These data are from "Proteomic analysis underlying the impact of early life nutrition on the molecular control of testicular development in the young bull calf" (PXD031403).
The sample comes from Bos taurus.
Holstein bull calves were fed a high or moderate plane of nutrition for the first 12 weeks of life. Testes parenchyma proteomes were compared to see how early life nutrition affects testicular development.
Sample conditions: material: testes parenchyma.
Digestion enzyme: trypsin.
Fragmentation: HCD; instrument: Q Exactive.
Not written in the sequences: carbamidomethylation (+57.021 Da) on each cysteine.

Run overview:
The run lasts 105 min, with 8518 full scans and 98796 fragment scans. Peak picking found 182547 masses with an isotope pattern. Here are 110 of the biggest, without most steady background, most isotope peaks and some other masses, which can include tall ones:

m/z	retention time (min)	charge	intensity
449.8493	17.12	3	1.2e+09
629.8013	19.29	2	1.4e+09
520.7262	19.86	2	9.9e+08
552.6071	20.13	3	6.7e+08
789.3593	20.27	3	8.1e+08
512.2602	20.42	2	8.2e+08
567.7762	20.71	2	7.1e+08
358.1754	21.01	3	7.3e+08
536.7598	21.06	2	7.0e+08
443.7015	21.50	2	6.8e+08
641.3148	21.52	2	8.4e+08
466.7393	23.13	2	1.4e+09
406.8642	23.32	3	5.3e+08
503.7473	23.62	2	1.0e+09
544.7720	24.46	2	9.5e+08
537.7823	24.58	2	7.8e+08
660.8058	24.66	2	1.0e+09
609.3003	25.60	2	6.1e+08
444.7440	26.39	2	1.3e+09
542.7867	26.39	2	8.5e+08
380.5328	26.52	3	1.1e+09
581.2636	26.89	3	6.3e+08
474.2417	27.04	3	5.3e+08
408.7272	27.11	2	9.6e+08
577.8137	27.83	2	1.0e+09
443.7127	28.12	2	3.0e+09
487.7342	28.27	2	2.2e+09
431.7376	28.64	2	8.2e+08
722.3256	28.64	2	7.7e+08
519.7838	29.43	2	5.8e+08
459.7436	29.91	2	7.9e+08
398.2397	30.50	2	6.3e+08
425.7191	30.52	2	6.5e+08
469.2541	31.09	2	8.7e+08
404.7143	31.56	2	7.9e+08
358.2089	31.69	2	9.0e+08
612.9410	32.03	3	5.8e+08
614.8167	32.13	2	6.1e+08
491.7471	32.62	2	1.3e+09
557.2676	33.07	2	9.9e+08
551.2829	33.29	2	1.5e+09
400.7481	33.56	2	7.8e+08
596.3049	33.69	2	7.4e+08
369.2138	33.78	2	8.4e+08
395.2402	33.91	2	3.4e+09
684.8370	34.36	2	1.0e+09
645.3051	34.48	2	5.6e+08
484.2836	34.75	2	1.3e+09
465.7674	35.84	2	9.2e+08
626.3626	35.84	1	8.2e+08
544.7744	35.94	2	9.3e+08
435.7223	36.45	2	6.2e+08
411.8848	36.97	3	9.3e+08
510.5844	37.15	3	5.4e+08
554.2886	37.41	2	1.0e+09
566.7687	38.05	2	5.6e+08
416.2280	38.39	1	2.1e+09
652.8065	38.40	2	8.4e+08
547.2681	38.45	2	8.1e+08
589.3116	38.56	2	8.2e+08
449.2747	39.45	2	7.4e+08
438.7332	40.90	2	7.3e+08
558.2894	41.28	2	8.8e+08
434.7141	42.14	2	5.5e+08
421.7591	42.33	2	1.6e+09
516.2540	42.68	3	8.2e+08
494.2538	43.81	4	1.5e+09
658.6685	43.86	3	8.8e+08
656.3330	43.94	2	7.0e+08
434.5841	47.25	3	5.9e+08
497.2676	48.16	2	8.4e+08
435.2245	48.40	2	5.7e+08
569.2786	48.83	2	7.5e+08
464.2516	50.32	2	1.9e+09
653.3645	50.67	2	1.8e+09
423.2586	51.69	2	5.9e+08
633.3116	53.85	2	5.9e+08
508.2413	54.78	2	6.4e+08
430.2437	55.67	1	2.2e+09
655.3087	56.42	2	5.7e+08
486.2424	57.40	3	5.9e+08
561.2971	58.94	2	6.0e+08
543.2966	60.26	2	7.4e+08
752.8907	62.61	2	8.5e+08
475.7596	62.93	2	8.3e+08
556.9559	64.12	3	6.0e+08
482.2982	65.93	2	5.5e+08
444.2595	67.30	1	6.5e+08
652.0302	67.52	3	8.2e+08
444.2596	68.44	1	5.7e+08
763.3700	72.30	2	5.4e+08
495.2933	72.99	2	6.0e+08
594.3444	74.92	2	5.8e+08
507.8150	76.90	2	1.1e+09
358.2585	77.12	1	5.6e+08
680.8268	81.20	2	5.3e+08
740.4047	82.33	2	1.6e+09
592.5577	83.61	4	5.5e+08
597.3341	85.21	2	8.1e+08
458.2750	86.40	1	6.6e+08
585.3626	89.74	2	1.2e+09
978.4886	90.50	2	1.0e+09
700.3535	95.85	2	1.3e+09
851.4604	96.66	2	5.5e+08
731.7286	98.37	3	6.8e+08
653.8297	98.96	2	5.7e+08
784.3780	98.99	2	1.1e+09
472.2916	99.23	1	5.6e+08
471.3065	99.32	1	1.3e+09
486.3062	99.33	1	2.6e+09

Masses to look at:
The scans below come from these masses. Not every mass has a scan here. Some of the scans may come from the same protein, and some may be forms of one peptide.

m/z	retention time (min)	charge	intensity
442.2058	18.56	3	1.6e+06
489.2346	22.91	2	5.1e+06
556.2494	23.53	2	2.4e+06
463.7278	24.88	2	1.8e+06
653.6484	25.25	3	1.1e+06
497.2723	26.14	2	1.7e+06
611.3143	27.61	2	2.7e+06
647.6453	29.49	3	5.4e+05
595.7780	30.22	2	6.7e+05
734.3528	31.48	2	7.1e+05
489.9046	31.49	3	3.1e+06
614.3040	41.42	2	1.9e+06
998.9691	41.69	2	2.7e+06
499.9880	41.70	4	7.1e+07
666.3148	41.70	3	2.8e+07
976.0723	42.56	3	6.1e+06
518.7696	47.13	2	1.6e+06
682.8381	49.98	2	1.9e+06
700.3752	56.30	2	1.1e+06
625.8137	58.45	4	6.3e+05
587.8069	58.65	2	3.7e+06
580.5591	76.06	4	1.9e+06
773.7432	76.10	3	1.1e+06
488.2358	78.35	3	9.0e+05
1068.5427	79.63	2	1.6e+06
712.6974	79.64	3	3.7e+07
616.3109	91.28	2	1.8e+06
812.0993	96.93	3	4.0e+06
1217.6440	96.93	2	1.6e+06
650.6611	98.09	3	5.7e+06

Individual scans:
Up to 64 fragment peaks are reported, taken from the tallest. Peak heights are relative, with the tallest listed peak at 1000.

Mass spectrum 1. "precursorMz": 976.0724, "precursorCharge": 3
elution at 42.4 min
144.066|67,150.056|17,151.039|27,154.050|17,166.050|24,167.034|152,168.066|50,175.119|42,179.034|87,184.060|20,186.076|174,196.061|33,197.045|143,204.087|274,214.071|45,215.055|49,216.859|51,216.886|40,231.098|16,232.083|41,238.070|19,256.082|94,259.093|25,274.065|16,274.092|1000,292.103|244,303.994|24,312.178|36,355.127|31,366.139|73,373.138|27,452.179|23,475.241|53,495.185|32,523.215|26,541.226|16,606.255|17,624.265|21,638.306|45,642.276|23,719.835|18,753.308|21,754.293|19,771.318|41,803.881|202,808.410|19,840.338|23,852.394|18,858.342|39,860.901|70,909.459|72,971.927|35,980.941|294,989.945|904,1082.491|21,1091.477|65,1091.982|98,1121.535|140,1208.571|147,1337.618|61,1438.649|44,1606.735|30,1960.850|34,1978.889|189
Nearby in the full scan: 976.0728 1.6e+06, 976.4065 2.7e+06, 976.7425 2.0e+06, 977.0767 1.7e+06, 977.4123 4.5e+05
Fragment assignments:
m/z 175.119: y1
m/z 312.178: y2
m/z 475.241: y3
m/z 638.306: y4
m/z 808.410: y6
m/z 909.459: y7
m/z 1121.535: y9
m/z 1208.571: y10
m/z 1337.618: y11
m/z 1438.649: y12
m/z 719.835: y12(2+)
m/z 803.881: y14(2+)
m/z 860.901: y15(2+)
m/z 259.093: b2
m/z 373.138: b3
m/z 541.226: b5
m/z 642.276: b6
m/z 771.318: b7
m/z 858.342: b8
m/z 852.394: y15-17(2+)
m/z 355.127: b3-18
m/z 452.179: b4-18
m/z 523.215: b5-18
m/z 624.265: b6-18
m/z 753.308: b7-18
m/z 754.293: b7-17
m/z 840.338: b8-18
m/z 231.098: a2
m/z 144.066: ox HexNAc fragment
m/z 168.066: ox HexNAc-2H2O
m/z 186.076: ox HexNAc-H2O
m/z 204.087: ox HexNAc
m/z 274.092: ox NeuAc-H2O
m/z 292.103: ox NeuAc
m/z 366.139: ox HexHexNAc
m/z 989.945: Y0(2+)
m/z 1091.477: Y1(2+)
m/z 1978.889: Y0
m/z 1091.982: Y1(2+) 13C
Proposed sequence: EENPATESPDTGLYYHR with O-linked sugar of composition HexNAc1Hex1NeuAc2 (+947.323 Da); the site is not settled (fairly high)

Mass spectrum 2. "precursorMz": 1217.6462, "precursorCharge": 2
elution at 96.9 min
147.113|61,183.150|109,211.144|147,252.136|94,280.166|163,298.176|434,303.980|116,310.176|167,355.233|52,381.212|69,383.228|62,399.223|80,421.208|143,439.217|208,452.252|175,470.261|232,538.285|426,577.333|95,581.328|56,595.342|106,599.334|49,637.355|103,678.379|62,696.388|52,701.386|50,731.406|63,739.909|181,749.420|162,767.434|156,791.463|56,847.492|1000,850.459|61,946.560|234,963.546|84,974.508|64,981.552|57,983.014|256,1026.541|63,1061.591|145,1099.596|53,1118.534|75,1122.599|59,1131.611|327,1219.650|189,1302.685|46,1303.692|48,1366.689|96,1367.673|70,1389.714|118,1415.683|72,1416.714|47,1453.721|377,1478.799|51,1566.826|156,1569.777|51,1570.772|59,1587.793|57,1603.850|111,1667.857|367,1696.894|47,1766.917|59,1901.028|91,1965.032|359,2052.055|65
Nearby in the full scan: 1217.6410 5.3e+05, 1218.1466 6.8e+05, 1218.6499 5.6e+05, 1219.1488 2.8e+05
Fragment assignments:
m/z 147.113: y1
m/z 310.176: y2
m/z 439.217: y3
m/z 538.285: y4
m/z 637.355: y5
m/z 847.492: y7
m/z 946.560: y8
m/z 1061.591: y9
m/z 1219.650: y11
m/z 1366.689: y12
m/z 1453.721: y13
m/z 1667.857: y15
m/z 1766.917: y16
m/z 1965.032: y18
m/z 983.014: y18(2+)
m/z 2052.055: y19
m/z 1026.541: y19(2+)
m/z 1131.611: y21(2+)
m/z 383.228: b4
m/z 470.261: b5
m/z 767.434: b8
m/z 981.552: b10
m/z 1587.793: b16
m/z 421.208: y3-18
m/z 1302.685: y12-64
m/z 1603.850: y15-64
m/z 1901.028: y18-64
m/z 974.508: y18-17(2+)
m/z 1099.596: y21-64(2+)
m/z 1122.599: y21-18(2+)
m/z 252.136: b3-18
m/z 452.252: b5-18
m/z 749.420: b8-18
m/z 850.459: b9-18
m/z 963.546: b10-18
m/z 1569.777: b16-18
m/z 355.233: a4
m/z 183.150: internal PL-28
m/z 211.144: internal PL
m/z 280.166: internal PLS-18
m/z 298.176: internal PLS
m/z 399.223: internal TPLS
m/z 595.342: internal PLSPTV
m/z 701.386: internal PLVVEY
m/z 1303.692: y12-64 13C
m/z 1570.772: b16-18 13C
Proposed sequence: ATPLSPTVTLSM[Oxidation]SADVPLVVEYK (high)

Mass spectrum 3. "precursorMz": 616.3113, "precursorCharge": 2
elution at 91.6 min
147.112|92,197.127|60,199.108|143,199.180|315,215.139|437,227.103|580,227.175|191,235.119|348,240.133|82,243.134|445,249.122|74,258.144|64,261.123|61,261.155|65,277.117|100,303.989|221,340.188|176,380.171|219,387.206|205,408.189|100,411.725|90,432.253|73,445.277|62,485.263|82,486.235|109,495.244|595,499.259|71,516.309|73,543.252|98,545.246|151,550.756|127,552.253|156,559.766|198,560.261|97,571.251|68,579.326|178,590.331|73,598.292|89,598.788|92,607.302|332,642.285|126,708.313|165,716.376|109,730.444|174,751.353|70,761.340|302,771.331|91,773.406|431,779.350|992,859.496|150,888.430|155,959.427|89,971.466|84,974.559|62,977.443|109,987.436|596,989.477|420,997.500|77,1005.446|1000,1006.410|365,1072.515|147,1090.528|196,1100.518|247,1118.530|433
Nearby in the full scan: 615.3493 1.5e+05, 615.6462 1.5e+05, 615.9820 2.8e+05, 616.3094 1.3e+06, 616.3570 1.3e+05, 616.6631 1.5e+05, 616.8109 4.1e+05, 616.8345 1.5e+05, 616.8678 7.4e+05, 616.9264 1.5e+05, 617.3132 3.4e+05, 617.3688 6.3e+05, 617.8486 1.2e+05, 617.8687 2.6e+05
Fragment assignments:
m/z 147.112: y1
m/z 432.253: y3
m/z 579.326: y4
m/z 716.376: y5
m/z 773.406: y6
m/z 387.206: y6(2+)
m/z 888.430: y7
m/z 989.477: y8
m/z 495.244: y8(2+)
m/z 1118.530: y9
m/z 559.766: y9(2+)
m/z 243.134: b2
m/z 543.252: b9(2+)
m/z 258.144: y2-18
m/z 971.466: y8-18
m/z 486.235: y8-18(2+)
m/z 1100.518: y9-18
m/z 550.756: y9-18(2+)
m/z 215.139: a2
m/z 607.302: p-18(2+)
Proposed sequence: LETDGHFREK (fairly high)

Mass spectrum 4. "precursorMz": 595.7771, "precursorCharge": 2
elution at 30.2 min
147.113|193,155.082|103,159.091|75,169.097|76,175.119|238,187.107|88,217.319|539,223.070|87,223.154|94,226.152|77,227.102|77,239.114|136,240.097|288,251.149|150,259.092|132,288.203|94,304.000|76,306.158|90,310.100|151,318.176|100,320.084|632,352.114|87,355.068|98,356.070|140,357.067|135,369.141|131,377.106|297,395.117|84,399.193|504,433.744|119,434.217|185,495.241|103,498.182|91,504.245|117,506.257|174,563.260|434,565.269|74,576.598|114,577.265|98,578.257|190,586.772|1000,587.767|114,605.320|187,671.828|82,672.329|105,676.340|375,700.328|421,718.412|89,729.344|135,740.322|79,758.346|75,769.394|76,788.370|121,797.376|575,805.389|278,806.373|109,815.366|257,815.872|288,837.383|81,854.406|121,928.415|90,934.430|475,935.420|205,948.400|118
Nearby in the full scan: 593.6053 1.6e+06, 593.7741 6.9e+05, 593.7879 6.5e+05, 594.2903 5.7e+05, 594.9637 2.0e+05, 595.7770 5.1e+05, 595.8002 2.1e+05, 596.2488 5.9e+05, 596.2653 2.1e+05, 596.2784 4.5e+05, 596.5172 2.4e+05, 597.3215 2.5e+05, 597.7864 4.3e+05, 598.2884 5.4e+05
Fragment assignments:
m/z 175.119: y1
m/z 306.158: y2
m/z 434.217: y3
m/z 563.260: y4
m/z 676.340: y5
m/z 805.389: y6
m/z 934.430: y7
m/z 239.114: b2-18
m/z 240.097: b2-17
m/z 369.141: b3-17
m/z 498.182: b4-17
m/z 586.772: p-18(2+)
Proposed sequence: QQEELEQMR (high)

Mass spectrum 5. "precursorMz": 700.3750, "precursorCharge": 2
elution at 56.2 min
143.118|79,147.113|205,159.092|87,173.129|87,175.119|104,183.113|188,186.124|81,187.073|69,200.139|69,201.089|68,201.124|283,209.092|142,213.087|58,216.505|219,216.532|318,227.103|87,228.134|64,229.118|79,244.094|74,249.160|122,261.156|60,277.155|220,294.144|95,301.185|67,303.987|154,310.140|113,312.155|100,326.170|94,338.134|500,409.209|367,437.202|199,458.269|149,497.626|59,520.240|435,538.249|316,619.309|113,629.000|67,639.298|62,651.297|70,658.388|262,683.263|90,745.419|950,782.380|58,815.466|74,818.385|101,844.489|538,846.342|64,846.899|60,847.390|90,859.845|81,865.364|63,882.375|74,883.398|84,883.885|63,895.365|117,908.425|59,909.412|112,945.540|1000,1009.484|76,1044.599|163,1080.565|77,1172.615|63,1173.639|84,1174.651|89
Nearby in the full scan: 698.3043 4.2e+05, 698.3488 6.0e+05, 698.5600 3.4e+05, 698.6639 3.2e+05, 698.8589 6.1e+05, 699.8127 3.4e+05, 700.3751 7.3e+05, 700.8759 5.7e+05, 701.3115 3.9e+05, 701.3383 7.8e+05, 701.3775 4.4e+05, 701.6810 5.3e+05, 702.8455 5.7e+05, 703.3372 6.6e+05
Fragment assignments:
m/z 458.269: y4
m/z 658.388: y6
m/z 745.419: y7
m/z 844.489: y8
m/z 945.540: y9
m/z 1044.599: y10
m/z 1173.639: y11
m/z 227.103: b2
m/z 209.092: b2-18
m/z 338.134: b3-18
m/z 437.202: b4-18
m/z 538.249: b5-18
m/z 1080.565: b10-18
m/z 173.129: internal VT-28
m/z 183.113: internal VT-18
m/z 201.124: internal VT
m/z 229.118: internal EV
m/z 326.170: internal PEV
m/z 1174.651: y11 13C
Proposed sequence: EPEVTVSSIRPVS (high)

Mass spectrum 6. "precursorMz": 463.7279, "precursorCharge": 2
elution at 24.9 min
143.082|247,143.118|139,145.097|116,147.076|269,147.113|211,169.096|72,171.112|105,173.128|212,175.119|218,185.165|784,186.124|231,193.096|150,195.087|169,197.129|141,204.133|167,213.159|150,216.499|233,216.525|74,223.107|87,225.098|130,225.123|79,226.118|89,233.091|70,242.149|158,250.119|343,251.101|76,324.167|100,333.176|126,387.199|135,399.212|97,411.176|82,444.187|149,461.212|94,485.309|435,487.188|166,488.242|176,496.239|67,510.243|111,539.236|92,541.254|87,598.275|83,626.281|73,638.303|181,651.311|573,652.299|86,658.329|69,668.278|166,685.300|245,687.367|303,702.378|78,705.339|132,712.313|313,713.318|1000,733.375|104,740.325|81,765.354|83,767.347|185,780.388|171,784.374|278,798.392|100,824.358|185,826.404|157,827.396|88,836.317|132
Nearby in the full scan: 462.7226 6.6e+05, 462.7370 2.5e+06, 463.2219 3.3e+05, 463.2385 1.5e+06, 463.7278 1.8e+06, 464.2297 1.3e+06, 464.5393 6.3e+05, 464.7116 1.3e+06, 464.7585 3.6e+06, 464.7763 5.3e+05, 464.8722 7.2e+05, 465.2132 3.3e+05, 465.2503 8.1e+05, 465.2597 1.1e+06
Fragment assignments:
m/z 147.076: y1
m/z 461.212: y3
m/z 598.275: y4
m/z 685.300: y5
m/z 784.374: y6
m/z 143.082: b2
m/z 242.149: b3
m/z 780.388: b7
m/z 444.187: y3-17
m/z 668.278: y5-17
m/z 767.347: y6-17
Proposed sequence: AAVSHWQQ (high)

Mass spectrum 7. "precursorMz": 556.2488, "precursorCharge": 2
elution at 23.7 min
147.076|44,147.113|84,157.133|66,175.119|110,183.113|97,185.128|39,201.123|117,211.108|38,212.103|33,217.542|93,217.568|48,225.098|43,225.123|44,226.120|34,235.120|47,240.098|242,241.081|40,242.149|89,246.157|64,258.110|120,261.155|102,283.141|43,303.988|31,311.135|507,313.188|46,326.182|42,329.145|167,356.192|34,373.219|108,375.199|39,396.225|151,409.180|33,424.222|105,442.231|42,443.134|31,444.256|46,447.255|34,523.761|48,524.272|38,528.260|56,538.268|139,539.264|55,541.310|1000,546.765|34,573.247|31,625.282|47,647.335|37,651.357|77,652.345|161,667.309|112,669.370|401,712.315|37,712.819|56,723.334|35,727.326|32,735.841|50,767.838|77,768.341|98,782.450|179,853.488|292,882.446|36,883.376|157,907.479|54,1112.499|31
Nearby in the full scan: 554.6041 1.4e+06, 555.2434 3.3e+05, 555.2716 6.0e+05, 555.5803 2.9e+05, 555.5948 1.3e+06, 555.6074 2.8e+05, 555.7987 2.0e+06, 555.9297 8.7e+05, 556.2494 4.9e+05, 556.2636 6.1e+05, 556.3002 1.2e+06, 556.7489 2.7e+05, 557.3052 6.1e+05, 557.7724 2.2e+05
Fragment assignments:
m/z 175.119: y1
m/z 246.157: y2
m/z 375.199: y3
m/z 538.268: y4
m/z 667.309: y5
m/z 768.341: y6
m/z 883.376: y7
m/z 211.108: b2-18
m/z 201.123: a2
Proposed sequence: EVDTEYEAR (fairly high)
Likely also present: EQAIQPAPTR (2+, m/z 555.80): b2 258.110, b3 329.145, y3 373.219, b4 442.231, y4 444.256, y5 541.310, y6 669.370, y7 782.450, y8 853.488

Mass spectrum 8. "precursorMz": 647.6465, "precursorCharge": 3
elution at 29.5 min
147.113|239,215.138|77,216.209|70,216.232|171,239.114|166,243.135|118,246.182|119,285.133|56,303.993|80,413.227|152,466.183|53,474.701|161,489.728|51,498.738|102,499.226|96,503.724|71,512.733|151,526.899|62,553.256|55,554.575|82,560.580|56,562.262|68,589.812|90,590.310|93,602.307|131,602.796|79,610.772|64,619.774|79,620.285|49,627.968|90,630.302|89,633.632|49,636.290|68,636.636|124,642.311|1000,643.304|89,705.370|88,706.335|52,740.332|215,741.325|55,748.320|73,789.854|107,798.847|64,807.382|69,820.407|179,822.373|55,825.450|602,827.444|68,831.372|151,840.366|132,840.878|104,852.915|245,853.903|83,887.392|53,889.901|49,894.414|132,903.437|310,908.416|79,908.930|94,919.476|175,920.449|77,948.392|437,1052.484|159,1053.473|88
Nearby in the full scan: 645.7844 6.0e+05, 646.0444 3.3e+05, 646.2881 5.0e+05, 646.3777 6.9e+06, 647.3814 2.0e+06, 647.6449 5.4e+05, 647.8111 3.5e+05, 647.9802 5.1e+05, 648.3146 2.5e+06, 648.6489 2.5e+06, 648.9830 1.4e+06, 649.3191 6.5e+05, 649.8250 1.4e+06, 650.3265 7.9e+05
Fragment assignments:
m/z 147.113: y1
m/z 825.450: y8
m/z 413.227: y8(2+)
m/z 948.392: b8
m/z 474.701: b8(2+)
m/z 602.307: y12-18(2+)
m/z 602.796: y12-17(2+)
m/z 466.183: b8-17(2+)
Proposed sequence: [Gln->pyro-Glu]-QQQQSHNNPAPGPEGQLK (low)

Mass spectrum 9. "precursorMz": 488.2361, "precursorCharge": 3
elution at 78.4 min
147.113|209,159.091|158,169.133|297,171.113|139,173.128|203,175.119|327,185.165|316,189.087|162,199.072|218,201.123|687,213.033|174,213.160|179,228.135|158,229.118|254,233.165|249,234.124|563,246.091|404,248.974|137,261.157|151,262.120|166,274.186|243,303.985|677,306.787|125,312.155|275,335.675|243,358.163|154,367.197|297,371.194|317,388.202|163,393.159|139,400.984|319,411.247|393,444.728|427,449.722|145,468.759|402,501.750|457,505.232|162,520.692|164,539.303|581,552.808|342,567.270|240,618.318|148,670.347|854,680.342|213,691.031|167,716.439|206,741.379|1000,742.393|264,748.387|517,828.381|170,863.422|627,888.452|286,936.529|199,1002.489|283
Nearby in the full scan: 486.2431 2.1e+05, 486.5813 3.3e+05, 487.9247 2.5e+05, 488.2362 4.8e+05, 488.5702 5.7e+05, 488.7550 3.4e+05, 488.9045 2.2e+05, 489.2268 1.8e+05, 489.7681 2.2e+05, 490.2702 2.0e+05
Fragment assignments:
m/z 175.119: y1
m/z 274.186: y2
m/z 411.247: y3
m/z 539.303: y4
m/z 670.347: y5
m/z 335.675: y5(2+)
m/z 741.379: y6
m/z 371.194: y6(2+)
m/z 888.452: y7
m/z 444.728: y7(2+)
m/z 1002.489: y8
m/z 501.750: y8(2+)
m/z 567.270: y9(2+)
m/z 199.072: b2-18
m/z 312.155: b3-18
m/z 189.087: a2
m/z 393.159: internal MNF
Proposed sequence: ESLMNFAMQHVR (high)

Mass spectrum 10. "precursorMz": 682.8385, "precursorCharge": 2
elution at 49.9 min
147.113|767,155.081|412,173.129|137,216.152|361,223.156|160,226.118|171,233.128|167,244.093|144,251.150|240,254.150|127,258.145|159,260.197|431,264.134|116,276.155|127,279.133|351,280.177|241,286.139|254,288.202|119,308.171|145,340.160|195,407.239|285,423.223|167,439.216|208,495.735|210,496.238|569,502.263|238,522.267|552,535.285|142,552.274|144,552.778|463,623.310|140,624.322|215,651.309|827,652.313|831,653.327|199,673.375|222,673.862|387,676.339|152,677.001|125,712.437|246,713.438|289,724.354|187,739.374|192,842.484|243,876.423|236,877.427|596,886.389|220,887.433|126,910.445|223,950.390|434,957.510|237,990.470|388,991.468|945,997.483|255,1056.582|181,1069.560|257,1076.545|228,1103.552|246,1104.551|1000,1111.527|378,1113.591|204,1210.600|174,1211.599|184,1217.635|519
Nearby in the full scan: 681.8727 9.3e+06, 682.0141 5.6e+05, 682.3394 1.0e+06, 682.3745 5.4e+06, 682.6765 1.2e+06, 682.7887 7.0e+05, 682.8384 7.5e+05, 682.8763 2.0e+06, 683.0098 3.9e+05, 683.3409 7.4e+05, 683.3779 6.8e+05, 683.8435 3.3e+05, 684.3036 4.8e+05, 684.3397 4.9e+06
Fragment assignments:
m/z 147.113: y1
m/z 276.155: y2
m/z 423.223: y3
m/z 623.310: y5
m/z 724.354: y6
m/z 910.445: y8
m/z 997.483: y9
m/z 1111.527: y10
m/z 1210.600: y11
m/z 155.081: b2
m/z 254.150: b3
m/z 258.145: y2-18
m/z 1211.599: y11 13C
Proposed sequence: GPVNSSVTAEFEK (high)

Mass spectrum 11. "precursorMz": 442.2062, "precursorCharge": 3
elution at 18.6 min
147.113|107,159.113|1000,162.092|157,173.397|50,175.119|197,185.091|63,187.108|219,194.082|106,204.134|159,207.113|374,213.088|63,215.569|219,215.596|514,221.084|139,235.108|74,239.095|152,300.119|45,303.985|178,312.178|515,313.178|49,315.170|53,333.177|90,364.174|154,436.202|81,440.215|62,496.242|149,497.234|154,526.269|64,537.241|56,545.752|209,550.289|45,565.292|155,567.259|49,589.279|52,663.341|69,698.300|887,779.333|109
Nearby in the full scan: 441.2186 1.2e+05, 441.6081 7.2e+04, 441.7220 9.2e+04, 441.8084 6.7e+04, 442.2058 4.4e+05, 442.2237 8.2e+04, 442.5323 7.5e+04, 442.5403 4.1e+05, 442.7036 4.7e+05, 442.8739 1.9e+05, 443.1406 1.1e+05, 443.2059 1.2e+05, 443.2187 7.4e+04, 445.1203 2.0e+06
Fragment assignments:
m/z 175.119: y1
m/z 312.178: y2
m/z 526.269: y4
m/z 663.341: y5
m/z 497.234: y8(2+)
m/z 545.752: y9(2+)
m/z 364.174: y9(3+)
m/z 589.279: y10(2+)
m/z 235.108: b2
m/z 537.241: y9-17(2+)
m/z 207.113: a2
m/z 436.202: p-18(3+)
m/z 300.119: internal SPD
Proposed sequence: FSPDSQHVDHR (high)

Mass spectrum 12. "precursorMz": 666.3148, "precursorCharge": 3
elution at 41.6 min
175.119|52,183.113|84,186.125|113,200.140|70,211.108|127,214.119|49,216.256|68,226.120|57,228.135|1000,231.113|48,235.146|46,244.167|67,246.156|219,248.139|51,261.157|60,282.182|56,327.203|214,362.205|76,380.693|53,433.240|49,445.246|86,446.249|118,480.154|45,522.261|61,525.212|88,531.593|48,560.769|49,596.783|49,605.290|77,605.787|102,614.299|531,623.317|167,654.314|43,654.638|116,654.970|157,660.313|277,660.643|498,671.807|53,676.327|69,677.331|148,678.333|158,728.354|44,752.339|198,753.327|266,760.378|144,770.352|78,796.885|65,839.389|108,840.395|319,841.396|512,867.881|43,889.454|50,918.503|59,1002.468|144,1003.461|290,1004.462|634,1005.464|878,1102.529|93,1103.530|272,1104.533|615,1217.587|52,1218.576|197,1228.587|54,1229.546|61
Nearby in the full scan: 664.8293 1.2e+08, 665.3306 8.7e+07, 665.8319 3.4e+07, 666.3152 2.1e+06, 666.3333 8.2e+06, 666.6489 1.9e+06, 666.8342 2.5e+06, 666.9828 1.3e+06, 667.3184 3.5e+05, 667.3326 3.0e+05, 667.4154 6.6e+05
Fragment assignments:
m/z 175.119: y1
m/z 246.156: y2
m/z 623.317: y5
m/z 760.378: y6
m/z 380.693: y6(2+)
m/z 1002.468: y8
m/z 614.299: y10(2+)
m/z 671.807: y11(2+)
m/z 728.354: y12(2+)
m/z 796.885: y13(2+)
m/z 531.593: y13(3+)
m/z 770.352: b6
m/z 605.290: y10-18(2+)
m/z 605.787: y10-17(2+)
m/z 525.212: b4-17
m/z 752.339: b6-18
m/z 753.327: b6-17
m/z 867.881: b14-17(2+)
m/z 248.139: a2
m/z 660.313: p-18(3+)
m/z 660.643: p-17(3+)
Proposed sequence: QFEHLDPQNQHTFEAR (high)
Likely also present: INVYYNEATGGK (2+, m/z 664.83): b2 228.135, y3 261.157, b3 327.203, y4 362.205, y5 433.240, y7 676.327, y8 839.389

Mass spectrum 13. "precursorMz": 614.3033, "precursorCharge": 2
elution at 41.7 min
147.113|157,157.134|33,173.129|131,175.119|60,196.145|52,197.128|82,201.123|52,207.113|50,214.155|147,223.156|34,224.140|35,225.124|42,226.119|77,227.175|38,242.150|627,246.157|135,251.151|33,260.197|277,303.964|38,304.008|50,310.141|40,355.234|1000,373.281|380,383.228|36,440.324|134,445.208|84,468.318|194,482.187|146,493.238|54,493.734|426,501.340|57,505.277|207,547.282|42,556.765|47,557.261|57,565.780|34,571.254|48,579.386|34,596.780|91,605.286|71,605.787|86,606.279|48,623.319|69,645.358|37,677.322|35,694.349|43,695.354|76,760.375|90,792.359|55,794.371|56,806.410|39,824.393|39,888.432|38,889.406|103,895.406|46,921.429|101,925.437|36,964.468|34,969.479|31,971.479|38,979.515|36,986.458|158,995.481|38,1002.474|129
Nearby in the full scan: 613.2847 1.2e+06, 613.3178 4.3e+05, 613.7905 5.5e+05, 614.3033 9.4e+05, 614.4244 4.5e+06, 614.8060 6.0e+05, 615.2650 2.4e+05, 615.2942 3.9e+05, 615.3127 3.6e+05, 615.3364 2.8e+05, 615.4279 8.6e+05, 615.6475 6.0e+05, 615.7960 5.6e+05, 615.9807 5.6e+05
Compared with scan 12, the neutral mass is about 769.33 Da lighter. The peaks in common include that scan's y1, y2, y5, y6 and y8.
Fragment assignments:
m/z 175.119: y1
m/z 246.157: y2
m/z 623.319: y5
m/z 760.375: y6
m/z 888.432: y7
m/z 1002.474: y8
m/z 565.780: y9(2+)
m/z 226.119: b2
m/z 605.286: b5
m/z 556.765: y9-18(2+)
m/z 557.261: y9-17(2+)
m/z 605.787: p-17(2+)
Proposed sequence: PQNQHTFEAR (medium)

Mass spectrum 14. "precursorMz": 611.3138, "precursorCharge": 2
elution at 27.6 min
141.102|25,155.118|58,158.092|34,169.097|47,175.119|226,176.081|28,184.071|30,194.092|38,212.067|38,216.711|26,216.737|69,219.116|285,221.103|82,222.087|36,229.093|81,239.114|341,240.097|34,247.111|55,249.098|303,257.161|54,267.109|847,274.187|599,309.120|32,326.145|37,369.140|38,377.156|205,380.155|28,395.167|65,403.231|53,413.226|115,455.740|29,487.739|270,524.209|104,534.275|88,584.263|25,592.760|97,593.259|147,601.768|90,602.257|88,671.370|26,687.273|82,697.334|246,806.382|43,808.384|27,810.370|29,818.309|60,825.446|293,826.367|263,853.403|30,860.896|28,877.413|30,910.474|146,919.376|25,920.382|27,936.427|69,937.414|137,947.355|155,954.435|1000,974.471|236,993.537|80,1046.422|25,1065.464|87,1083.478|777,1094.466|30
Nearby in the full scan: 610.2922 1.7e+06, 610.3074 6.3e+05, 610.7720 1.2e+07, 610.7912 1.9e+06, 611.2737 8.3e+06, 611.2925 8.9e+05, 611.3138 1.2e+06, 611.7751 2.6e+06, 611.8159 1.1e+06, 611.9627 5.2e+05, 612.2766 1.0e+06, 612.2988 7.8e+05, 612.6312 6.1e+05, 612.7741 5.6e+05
Fragment assignments:
m/z 671.370: y6
m/z 825.446: y8
m/z 413.226: y8(2+)
m/z 993.537: y10
m/z 229.093: b2
m/z 326.145: b3
m/z 212.067: b2-17
m/z 309.120: b3-17
m/z 380.155: b4-17
Proposed sequence: NNPAPGPEGQLK (low)

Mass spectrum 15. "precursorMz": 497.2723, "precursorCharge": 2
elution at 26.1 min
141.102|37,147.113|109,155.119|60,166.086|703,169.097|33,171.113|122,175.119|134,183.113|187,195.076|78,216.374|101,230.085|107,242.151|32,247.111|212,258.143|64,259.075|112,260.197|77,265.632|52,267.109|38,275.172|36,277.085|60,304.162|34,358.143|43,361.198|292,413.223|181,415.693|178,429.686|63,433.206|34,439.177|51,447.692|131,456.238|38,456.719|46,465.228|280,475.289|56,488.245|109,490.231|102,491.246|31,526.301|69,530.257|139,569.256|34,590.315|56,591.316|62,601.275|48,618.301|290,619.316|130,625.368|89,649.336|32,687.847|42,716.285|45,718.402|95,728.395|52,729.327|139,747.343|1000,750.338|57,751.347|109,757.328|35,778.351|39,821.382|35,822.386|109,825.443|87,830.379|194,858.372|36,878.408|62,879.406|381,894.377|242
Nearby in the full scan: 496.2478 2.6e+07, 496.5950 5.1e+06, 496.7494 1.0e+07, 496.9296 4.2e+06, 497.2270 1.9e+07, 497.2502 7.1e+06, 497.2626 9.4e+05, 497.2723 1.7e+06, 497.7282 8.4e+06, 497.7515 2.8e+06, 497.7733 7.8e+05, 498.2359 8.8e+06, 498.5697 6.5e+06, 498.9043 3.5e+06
Fragment assignments:
m/z 147.113: y1
m/z 260.197: y2
m/z 728.395: y7
m/z 825.443: y8
m/z 413.223: y8(2+)
m/z 169.097: b2
m/z 141.102: a2
Proposed sequence: PAPGPEGQLK (low)

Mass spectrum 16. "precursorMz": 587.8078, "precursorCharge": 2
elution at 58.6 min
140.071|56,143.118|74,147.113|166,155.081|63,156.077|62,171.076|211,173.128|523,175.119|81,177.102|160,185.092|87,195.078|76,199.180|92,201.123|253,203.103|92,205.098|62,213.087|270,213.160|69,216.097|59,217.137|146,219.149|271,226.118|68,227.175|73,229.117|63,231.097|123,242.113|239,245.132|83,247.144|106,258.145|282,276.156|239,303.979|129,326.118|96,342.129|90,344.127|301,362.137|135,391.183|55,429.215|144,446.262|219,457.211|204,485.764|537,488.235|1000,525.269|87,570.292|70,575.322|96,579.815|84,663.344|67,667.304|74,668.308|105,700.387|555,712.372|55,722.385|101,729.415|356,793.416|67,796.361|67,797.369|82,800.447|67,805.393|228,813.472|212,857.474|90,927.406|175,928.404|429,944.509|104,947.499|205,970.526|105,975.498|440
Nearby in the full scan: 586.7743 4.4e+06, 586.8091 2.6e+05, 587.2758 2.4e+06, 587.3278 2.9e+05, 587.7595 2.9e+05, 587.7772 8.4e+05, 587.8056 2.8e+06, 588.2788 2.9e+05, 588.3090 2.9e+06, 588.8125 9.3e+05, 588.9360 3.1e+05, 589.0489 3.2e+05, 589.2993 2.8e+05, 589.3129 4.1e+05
Fragment assignments:
m/z 147.113: y1
m/z 276.156: y2
m/z 391.183: y3
m/z 488.235: y4
m/z 700.387: y6
m/z 813.472: y7
m/z 944.509: y8
m/z 231.097: b2
m/z 362.137: b3
m/z 258.145: y2-18
m/z 213.087: b2-18
m/z 344.127: b3-18
m/z 457.211: b4-18
m/z 570.292: b5-18
m/z 203.103: a2
m/z 342.129: internal PDE
Proposed sequence: ETMIIVPDEK (high)

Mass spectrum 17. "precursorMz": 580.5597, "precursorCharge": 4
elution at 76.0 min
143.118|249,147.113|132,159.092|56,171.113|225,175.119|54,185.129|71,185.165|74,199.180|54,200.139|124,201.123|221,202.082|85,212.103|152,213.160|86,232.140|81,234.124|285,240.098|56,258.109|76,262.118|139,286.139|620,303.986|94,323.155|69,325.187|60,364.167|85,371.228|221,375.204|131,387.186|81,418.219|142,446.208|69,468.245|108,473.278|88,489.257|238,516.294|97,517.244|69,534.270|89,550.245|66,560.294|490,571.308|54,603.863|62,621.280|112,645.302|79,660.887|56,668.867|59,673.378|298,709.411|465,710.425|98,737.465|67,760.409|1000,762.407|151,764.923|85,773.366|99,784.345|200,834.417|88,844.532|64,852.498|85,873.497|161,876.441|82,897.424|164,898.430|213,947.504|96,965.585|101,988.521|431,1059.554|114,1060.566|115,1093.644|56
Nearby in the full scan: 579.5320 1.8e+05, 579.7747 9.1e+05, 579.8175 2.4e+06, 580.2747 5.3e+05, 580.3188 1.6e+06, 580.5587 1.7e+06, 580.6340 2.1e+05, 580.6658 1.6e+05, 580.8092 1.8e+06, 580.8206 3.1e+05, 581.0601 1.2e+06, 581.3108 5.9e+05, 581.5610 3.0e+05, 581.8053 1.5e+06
Fragment assignments:
m/z 147.113: y1
m/z 737.465: y6
m/z 852.498: y7
m/z 965.585: y8
m/z 1093.644: y9
m/z 603.863: y10(2+)
m/z 660.887: y11(2+)
m/z 709.411: y12(2+)
m/z 473.278: y12(3+)
m/z 516.294: y13(3+)
m/z 200.139: b2
m/z 446.208: b4
m/z 517.244: b5
m/z 645.302: b6
m/z 323.155: b6(2+)
m/z 773.366: b7
m/z 387.186: b7(2+)
m/z 764.923: y13-18(2+)
Proposed sequence: AKMDAQQEPNIQLDHLNLLK (high)
Likely also present: VADISLAAWGR (2+, m/z 579.82): b2 171.113, y1 175.119, y2 232.140, b3 286.139, y3 418.219, y4 489.257, y5 560.294, y6 673.378, y7 760.409, y8 873.497, y9 988.521, y10 1059.554

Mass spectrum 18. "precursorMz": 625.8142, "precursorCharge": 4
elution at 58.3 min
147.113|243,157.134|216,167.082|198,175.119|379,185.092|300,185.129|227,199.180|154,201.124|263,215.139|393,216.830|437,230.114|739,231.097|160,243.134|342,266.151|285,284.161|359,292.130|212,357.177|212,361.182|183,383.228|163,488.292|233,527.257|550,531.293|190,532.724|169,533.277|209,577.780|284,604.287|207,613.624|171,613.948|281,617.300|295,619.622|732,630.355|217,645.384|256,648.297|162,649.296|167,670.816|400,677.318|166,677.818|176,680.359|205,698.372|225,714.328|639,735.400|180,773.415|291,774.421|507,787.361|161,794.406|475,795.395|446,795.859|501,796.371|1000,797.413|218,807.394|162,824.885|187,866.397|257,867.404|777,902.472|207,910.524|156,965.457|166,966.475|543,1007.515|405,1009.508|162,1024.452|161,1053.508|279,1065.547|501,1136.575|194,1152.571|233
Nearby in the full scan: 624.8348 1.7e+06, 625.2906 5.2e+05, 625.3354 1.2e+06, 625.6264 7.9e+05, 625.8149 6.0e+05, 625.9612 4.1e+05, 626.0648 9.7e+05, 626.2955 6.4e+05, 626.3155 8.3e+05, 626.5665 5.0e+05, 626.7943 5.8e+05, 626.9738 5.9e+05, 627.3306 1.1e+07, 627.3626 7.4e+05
Fragment assignments:
m/z 175.119: y1
m/z 488.292: y4
m/z 1053.508: y9
m/z 527.257: y9(2+)
m/z 577.780: y10(2+)
m/z 670.816: y12(2+)
m/z 714.328: y13(2+)
m/z 795.859: y14(2+)
m/z 698.372: b7
m/z 910.524: b9
m/z 680.359: b7-18
Proposed sequence: APTVETVVLYSGETPSEHDQGKR (fairly high)

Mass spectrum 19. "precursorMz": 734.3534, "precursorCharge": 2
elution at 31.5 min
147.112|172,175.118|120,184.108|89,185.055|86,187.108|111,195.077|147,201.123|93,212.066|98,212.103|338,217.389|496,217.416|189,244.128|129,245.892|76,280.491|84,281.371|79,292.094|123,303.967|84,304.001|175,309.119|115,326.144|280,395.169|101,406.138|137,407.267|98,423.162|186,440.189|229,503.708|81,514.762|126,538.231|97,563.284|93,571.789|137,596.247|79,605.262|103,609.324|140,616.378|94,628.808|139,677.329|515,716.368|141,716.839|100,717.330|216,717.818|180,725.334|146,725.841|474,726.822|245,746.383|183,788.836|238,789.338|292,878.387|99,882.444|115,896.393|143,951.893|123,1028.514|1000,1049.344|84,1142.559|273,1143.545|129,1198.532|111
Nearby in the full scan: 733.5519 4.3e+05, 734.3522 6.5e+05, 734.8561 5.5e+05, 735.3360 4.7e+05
Fragment assignments:
m/z 147.112: y1
m/z 407.267: y3
m/z 609.324: y5
m/z 746.383: y6
m/z 1028.514: y9
m/z 514.762: y9(2+)
m/z 1142.559: y10
m/z 571.789: y10(2+)
m/z 628.808: y11(2+)
m/z 677.329: y12(2+)
m/z 212.103: b2
m/z 326.144: b3
m/z 440.189: b4
m/z 195.077: b2-17
m/z 309.119: b3-17
m/z 423.162: b4-17
m/z 596.247: b11-17(2+)
m/z 184.108: a2
m/z 725.841: p-17(2+)
Proposed sequence: NPNNPNAHSDFLK (high)

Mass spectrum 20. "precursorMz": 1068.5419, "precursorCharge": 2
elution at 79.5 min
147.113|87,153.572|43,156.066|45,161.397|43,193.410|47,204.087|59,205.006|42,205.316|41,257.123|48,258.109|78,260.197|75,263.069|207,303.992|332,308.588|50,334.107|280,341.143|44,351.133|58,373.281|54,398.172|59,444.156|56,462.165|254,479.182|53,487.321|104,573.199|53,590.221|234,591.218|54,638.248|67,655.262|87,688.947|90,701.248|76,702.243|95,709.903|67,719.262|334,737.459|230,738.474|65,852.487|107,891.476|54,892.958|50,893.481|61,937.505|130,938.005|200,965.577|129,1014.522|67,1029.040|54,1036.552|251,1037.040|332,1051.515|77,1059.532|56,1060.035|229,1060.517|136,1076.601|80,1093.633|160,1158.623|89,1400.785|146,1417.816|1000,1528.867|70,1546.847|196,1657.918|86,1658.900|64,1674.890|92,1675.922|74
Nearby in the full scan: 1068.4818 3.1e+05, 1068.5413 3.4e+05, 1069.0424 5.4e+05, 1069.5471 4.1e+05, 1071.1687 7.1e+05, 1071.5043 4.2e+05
Relative to scan 17, this peptide measures about 183.14 Da lighter. The peaks in common include scan 17's y1, y6, y7, y8 and y9. Shifted by that mass: that scan's b4 to 263.069 (b2 here), b5 to 334.107 (b3 here), b6 to 462.165 (b4 here), b7 to 590.221 (b5 here).
Fragment assignments:
m/z 147.113: y1
m/z 260.197: y2
m/z 373.281: y3
m/z 487.321: y4
m/z 737.459: y6
m/z 852.487: y7
m/z 965.577: y8
m/z 1093.633: y9
m/z 1417.816: y12
m/z 1546.847: y13
m/z 1674.890: y14
m/z 937.505: y16(2+)
m/z 263.069: b2
m/z 334.107: b3
m/z 462.165: b4
m/z 590.221: b5
m/z 719.262: b6
m/z 1076.601: y9-17
m/z 1400.785: y12-17
m/z 1528.867: y13-18
m/z 1657.918: y14-17
m/z 893.481: y15-17(2+)
m/z 444.156: b4-18
m/z 573.199: b5-17
m/z 655.262: b6-64
m/z 701.248: b6-18
m/z 702.243: b6-17
m/z 1059.532: p-18(2+)
m/z 1060.035: p-17(2+)
m/z 257.123: internal QQ
m/z 258.109: internal QE
m/z 341.143: internal EPN
m/z 938.005: y16(2+) 13C
Proposed sequence: M[Oxidation]DAQQEPNIQLDHLNLLK (high)

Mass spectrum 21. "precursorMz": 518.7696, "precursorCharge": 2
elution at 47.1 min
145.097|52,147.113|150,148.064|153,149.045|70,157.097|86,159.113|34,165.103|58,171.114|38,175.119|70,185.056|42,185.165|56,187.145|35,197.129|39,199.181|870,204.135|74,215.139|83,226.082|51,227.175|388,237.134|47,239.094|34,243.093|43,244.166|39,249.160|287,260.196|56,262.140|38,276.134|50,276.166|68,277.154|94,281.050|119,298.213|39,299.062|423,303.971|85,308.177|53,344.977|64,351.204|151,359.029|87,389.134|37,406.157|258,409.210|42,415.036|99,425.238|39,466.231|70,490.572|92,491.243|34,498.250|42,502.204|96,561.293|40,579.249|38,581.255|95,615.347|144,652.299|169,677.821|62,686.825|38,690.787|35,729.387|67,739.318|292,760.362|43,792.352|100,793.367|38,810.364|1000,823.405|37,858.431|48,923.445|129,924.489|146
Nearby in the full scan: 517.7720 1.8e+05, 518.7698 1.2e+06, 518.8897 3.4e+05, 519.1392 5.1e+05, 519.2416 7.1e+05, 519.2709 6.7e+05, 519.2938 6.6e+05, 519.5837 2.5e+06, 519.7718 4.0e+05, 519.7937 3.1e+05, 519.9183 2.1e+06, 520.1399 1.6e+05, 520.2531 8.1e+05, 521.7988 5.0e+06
Fragment assignments:
m/z 147.113: y1
m/z 204.135: y2
m/z 351.204: y3
m/z 466.231: y4
m/z 581.255: y5
m/z 652.299: y6
m/z 739.318: y7
m/z 810.364: y8
m/z 923.445: y9
m/z 227.175: b2
m/z 298.213: b3
m/z 792.352: y8-18
m/z 199.181: a2
m/z 389.134: internal SADD
Proposed sequence: LLASADDFGK (high)

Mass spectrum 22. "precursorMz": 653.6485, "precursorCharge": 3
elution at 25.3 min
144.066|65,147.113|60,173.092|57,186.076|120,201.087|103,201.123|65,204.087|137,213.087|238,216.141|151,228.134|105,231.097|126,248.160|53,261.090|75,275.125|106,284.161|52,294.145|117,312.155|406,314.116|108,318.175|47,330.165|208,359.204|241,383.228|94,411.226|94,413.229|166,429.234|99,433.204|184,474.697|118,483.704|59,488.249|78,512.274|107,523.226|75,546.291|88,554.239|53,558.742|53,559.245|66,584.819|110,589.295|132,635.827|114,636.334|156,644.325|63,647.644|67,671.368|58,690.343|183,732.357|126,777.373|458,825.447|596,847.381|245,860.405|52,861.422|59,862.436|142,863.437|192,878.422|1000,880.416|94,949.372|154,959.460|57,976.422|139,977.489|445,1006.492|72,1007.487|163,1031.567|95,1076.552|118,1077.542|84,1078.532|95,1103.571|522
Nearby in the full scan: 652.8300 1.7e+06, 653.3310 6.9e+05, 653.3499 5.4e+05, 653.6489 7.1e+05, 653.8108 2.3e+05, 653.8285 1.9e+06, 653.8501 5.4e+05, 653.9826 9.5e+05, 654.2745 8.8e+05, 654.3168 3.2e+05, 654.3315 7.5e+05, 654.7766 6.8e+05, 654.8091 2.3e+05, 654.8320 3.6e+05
Fragment assignments: none made
Proposed sequence: none found

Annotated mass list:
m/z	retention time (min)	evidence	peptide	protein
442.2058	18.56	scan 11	FSPDSQHVDHR	PARD3
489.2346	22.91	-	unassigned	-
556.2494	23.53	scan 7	EVDTEYEAR	ARFGAP2
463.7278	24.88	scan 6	AAVSHWQQ	CTNNB1
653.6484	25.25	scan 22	unassigned	-
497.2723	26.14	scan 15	PAPGPEGQLK (only a guess)	NUCB1, if the peptide is right
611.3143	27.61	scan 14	NNPAPGPEGQLK (only a guess)	NUCB1, if the peptide is right
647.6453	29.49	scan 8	[Gln->pyro-Glu]-QQQQSHNNPAPGPEGQLK (uncertain)	NUCB1, if the peptide is right
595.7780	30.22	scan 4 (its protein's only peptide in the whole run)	QQEELEQMR	CEP120 (rests on one peptide)
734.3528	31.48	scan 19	NPNNPNAHSDFLK	DNAJC10
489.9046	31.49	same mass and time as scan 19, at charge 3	NPNNPNAHSDFLK	DNAJC10
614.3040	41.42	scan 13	PQNQHTFEAR (uncertain)	NUCB1, if the peptide is right
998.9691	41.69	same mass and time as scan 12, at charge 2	QFEHLDPQNQHTFEAR	NUCB1
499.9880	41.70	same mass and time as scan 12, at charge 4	QFEHLDPQNQHTFEAR	NUCB1
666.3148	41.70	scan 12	QFEHLDPQNQHTFEAR	NUCB1
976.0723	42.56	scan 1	EENPATESPDTGLYYHR with O-linked sugar of composition HexNAc1Hex1NeuAc2 (+947.323 Da) (unlocalised)	NUCB1
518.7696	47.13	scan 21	LLASADDFGK	EML2
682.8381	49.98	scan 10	GPVNSSVTAEFEK	GPALPP1
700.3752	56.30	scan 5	EPEVTVSSIRPVS	ARFGAP2
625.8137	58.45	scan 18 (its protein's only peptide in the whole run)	APTVETVVLYSGETPSEHDQGKR	MRPL32 (rests on one peptide)
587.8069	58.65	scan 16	ETMIIVPDEK	OGN
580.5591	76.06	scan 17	AKMDAQQEPNIQLDHLNLLK	NUCB1
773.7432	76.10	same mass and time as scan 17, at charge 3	AKMDAQQEPNIQLDHLNLLK	NUCB1
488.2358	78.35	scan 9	ESLMNFAMQHVR	DNAJC10
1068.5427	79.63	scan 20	M[Oxidation]DAQQEPNIQLDHLNLLK	NUCB1
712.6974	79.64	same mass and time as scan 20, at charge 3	M[Oxidation]DAQQEPNIQLDHLNLLK	NUCB1
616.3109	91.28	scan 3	LETDGHFREK	NUCB1
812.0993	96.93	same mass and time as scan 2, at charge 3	ATPLSPTVTLSM[Oxidation]SADVPLVVEYK	PCNA
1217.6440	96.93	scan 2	ATPLSPTVTLSM[Oxidation]SADVPLVVEYK	PCNA
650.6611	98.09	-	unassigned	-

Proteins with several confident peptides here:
- Scans 1, 3, 12, 17 and 20: 5 peptides of Nucleobindin-1 (NUCB1, Q0P569). These scans cover residues 34-50, 59-68 and 114-149 of its 474 residues. Scans 8, 13, 14 and 15 may belong here too.
- Scans 5 and 7: 2 peptides of ADP-ribosylation factor GTPase-activating protein 2 (ARFGAP2, A1L520). These scans cover residues 387-399 and 439-447 of its 520 residues.
- Scans 9 and 19: 2 peptides of DnaJ homolog subfamily C member 10 (DNAJC10, F1N151). These scans cover residues 67-79 and 223-234 of its 793 residues.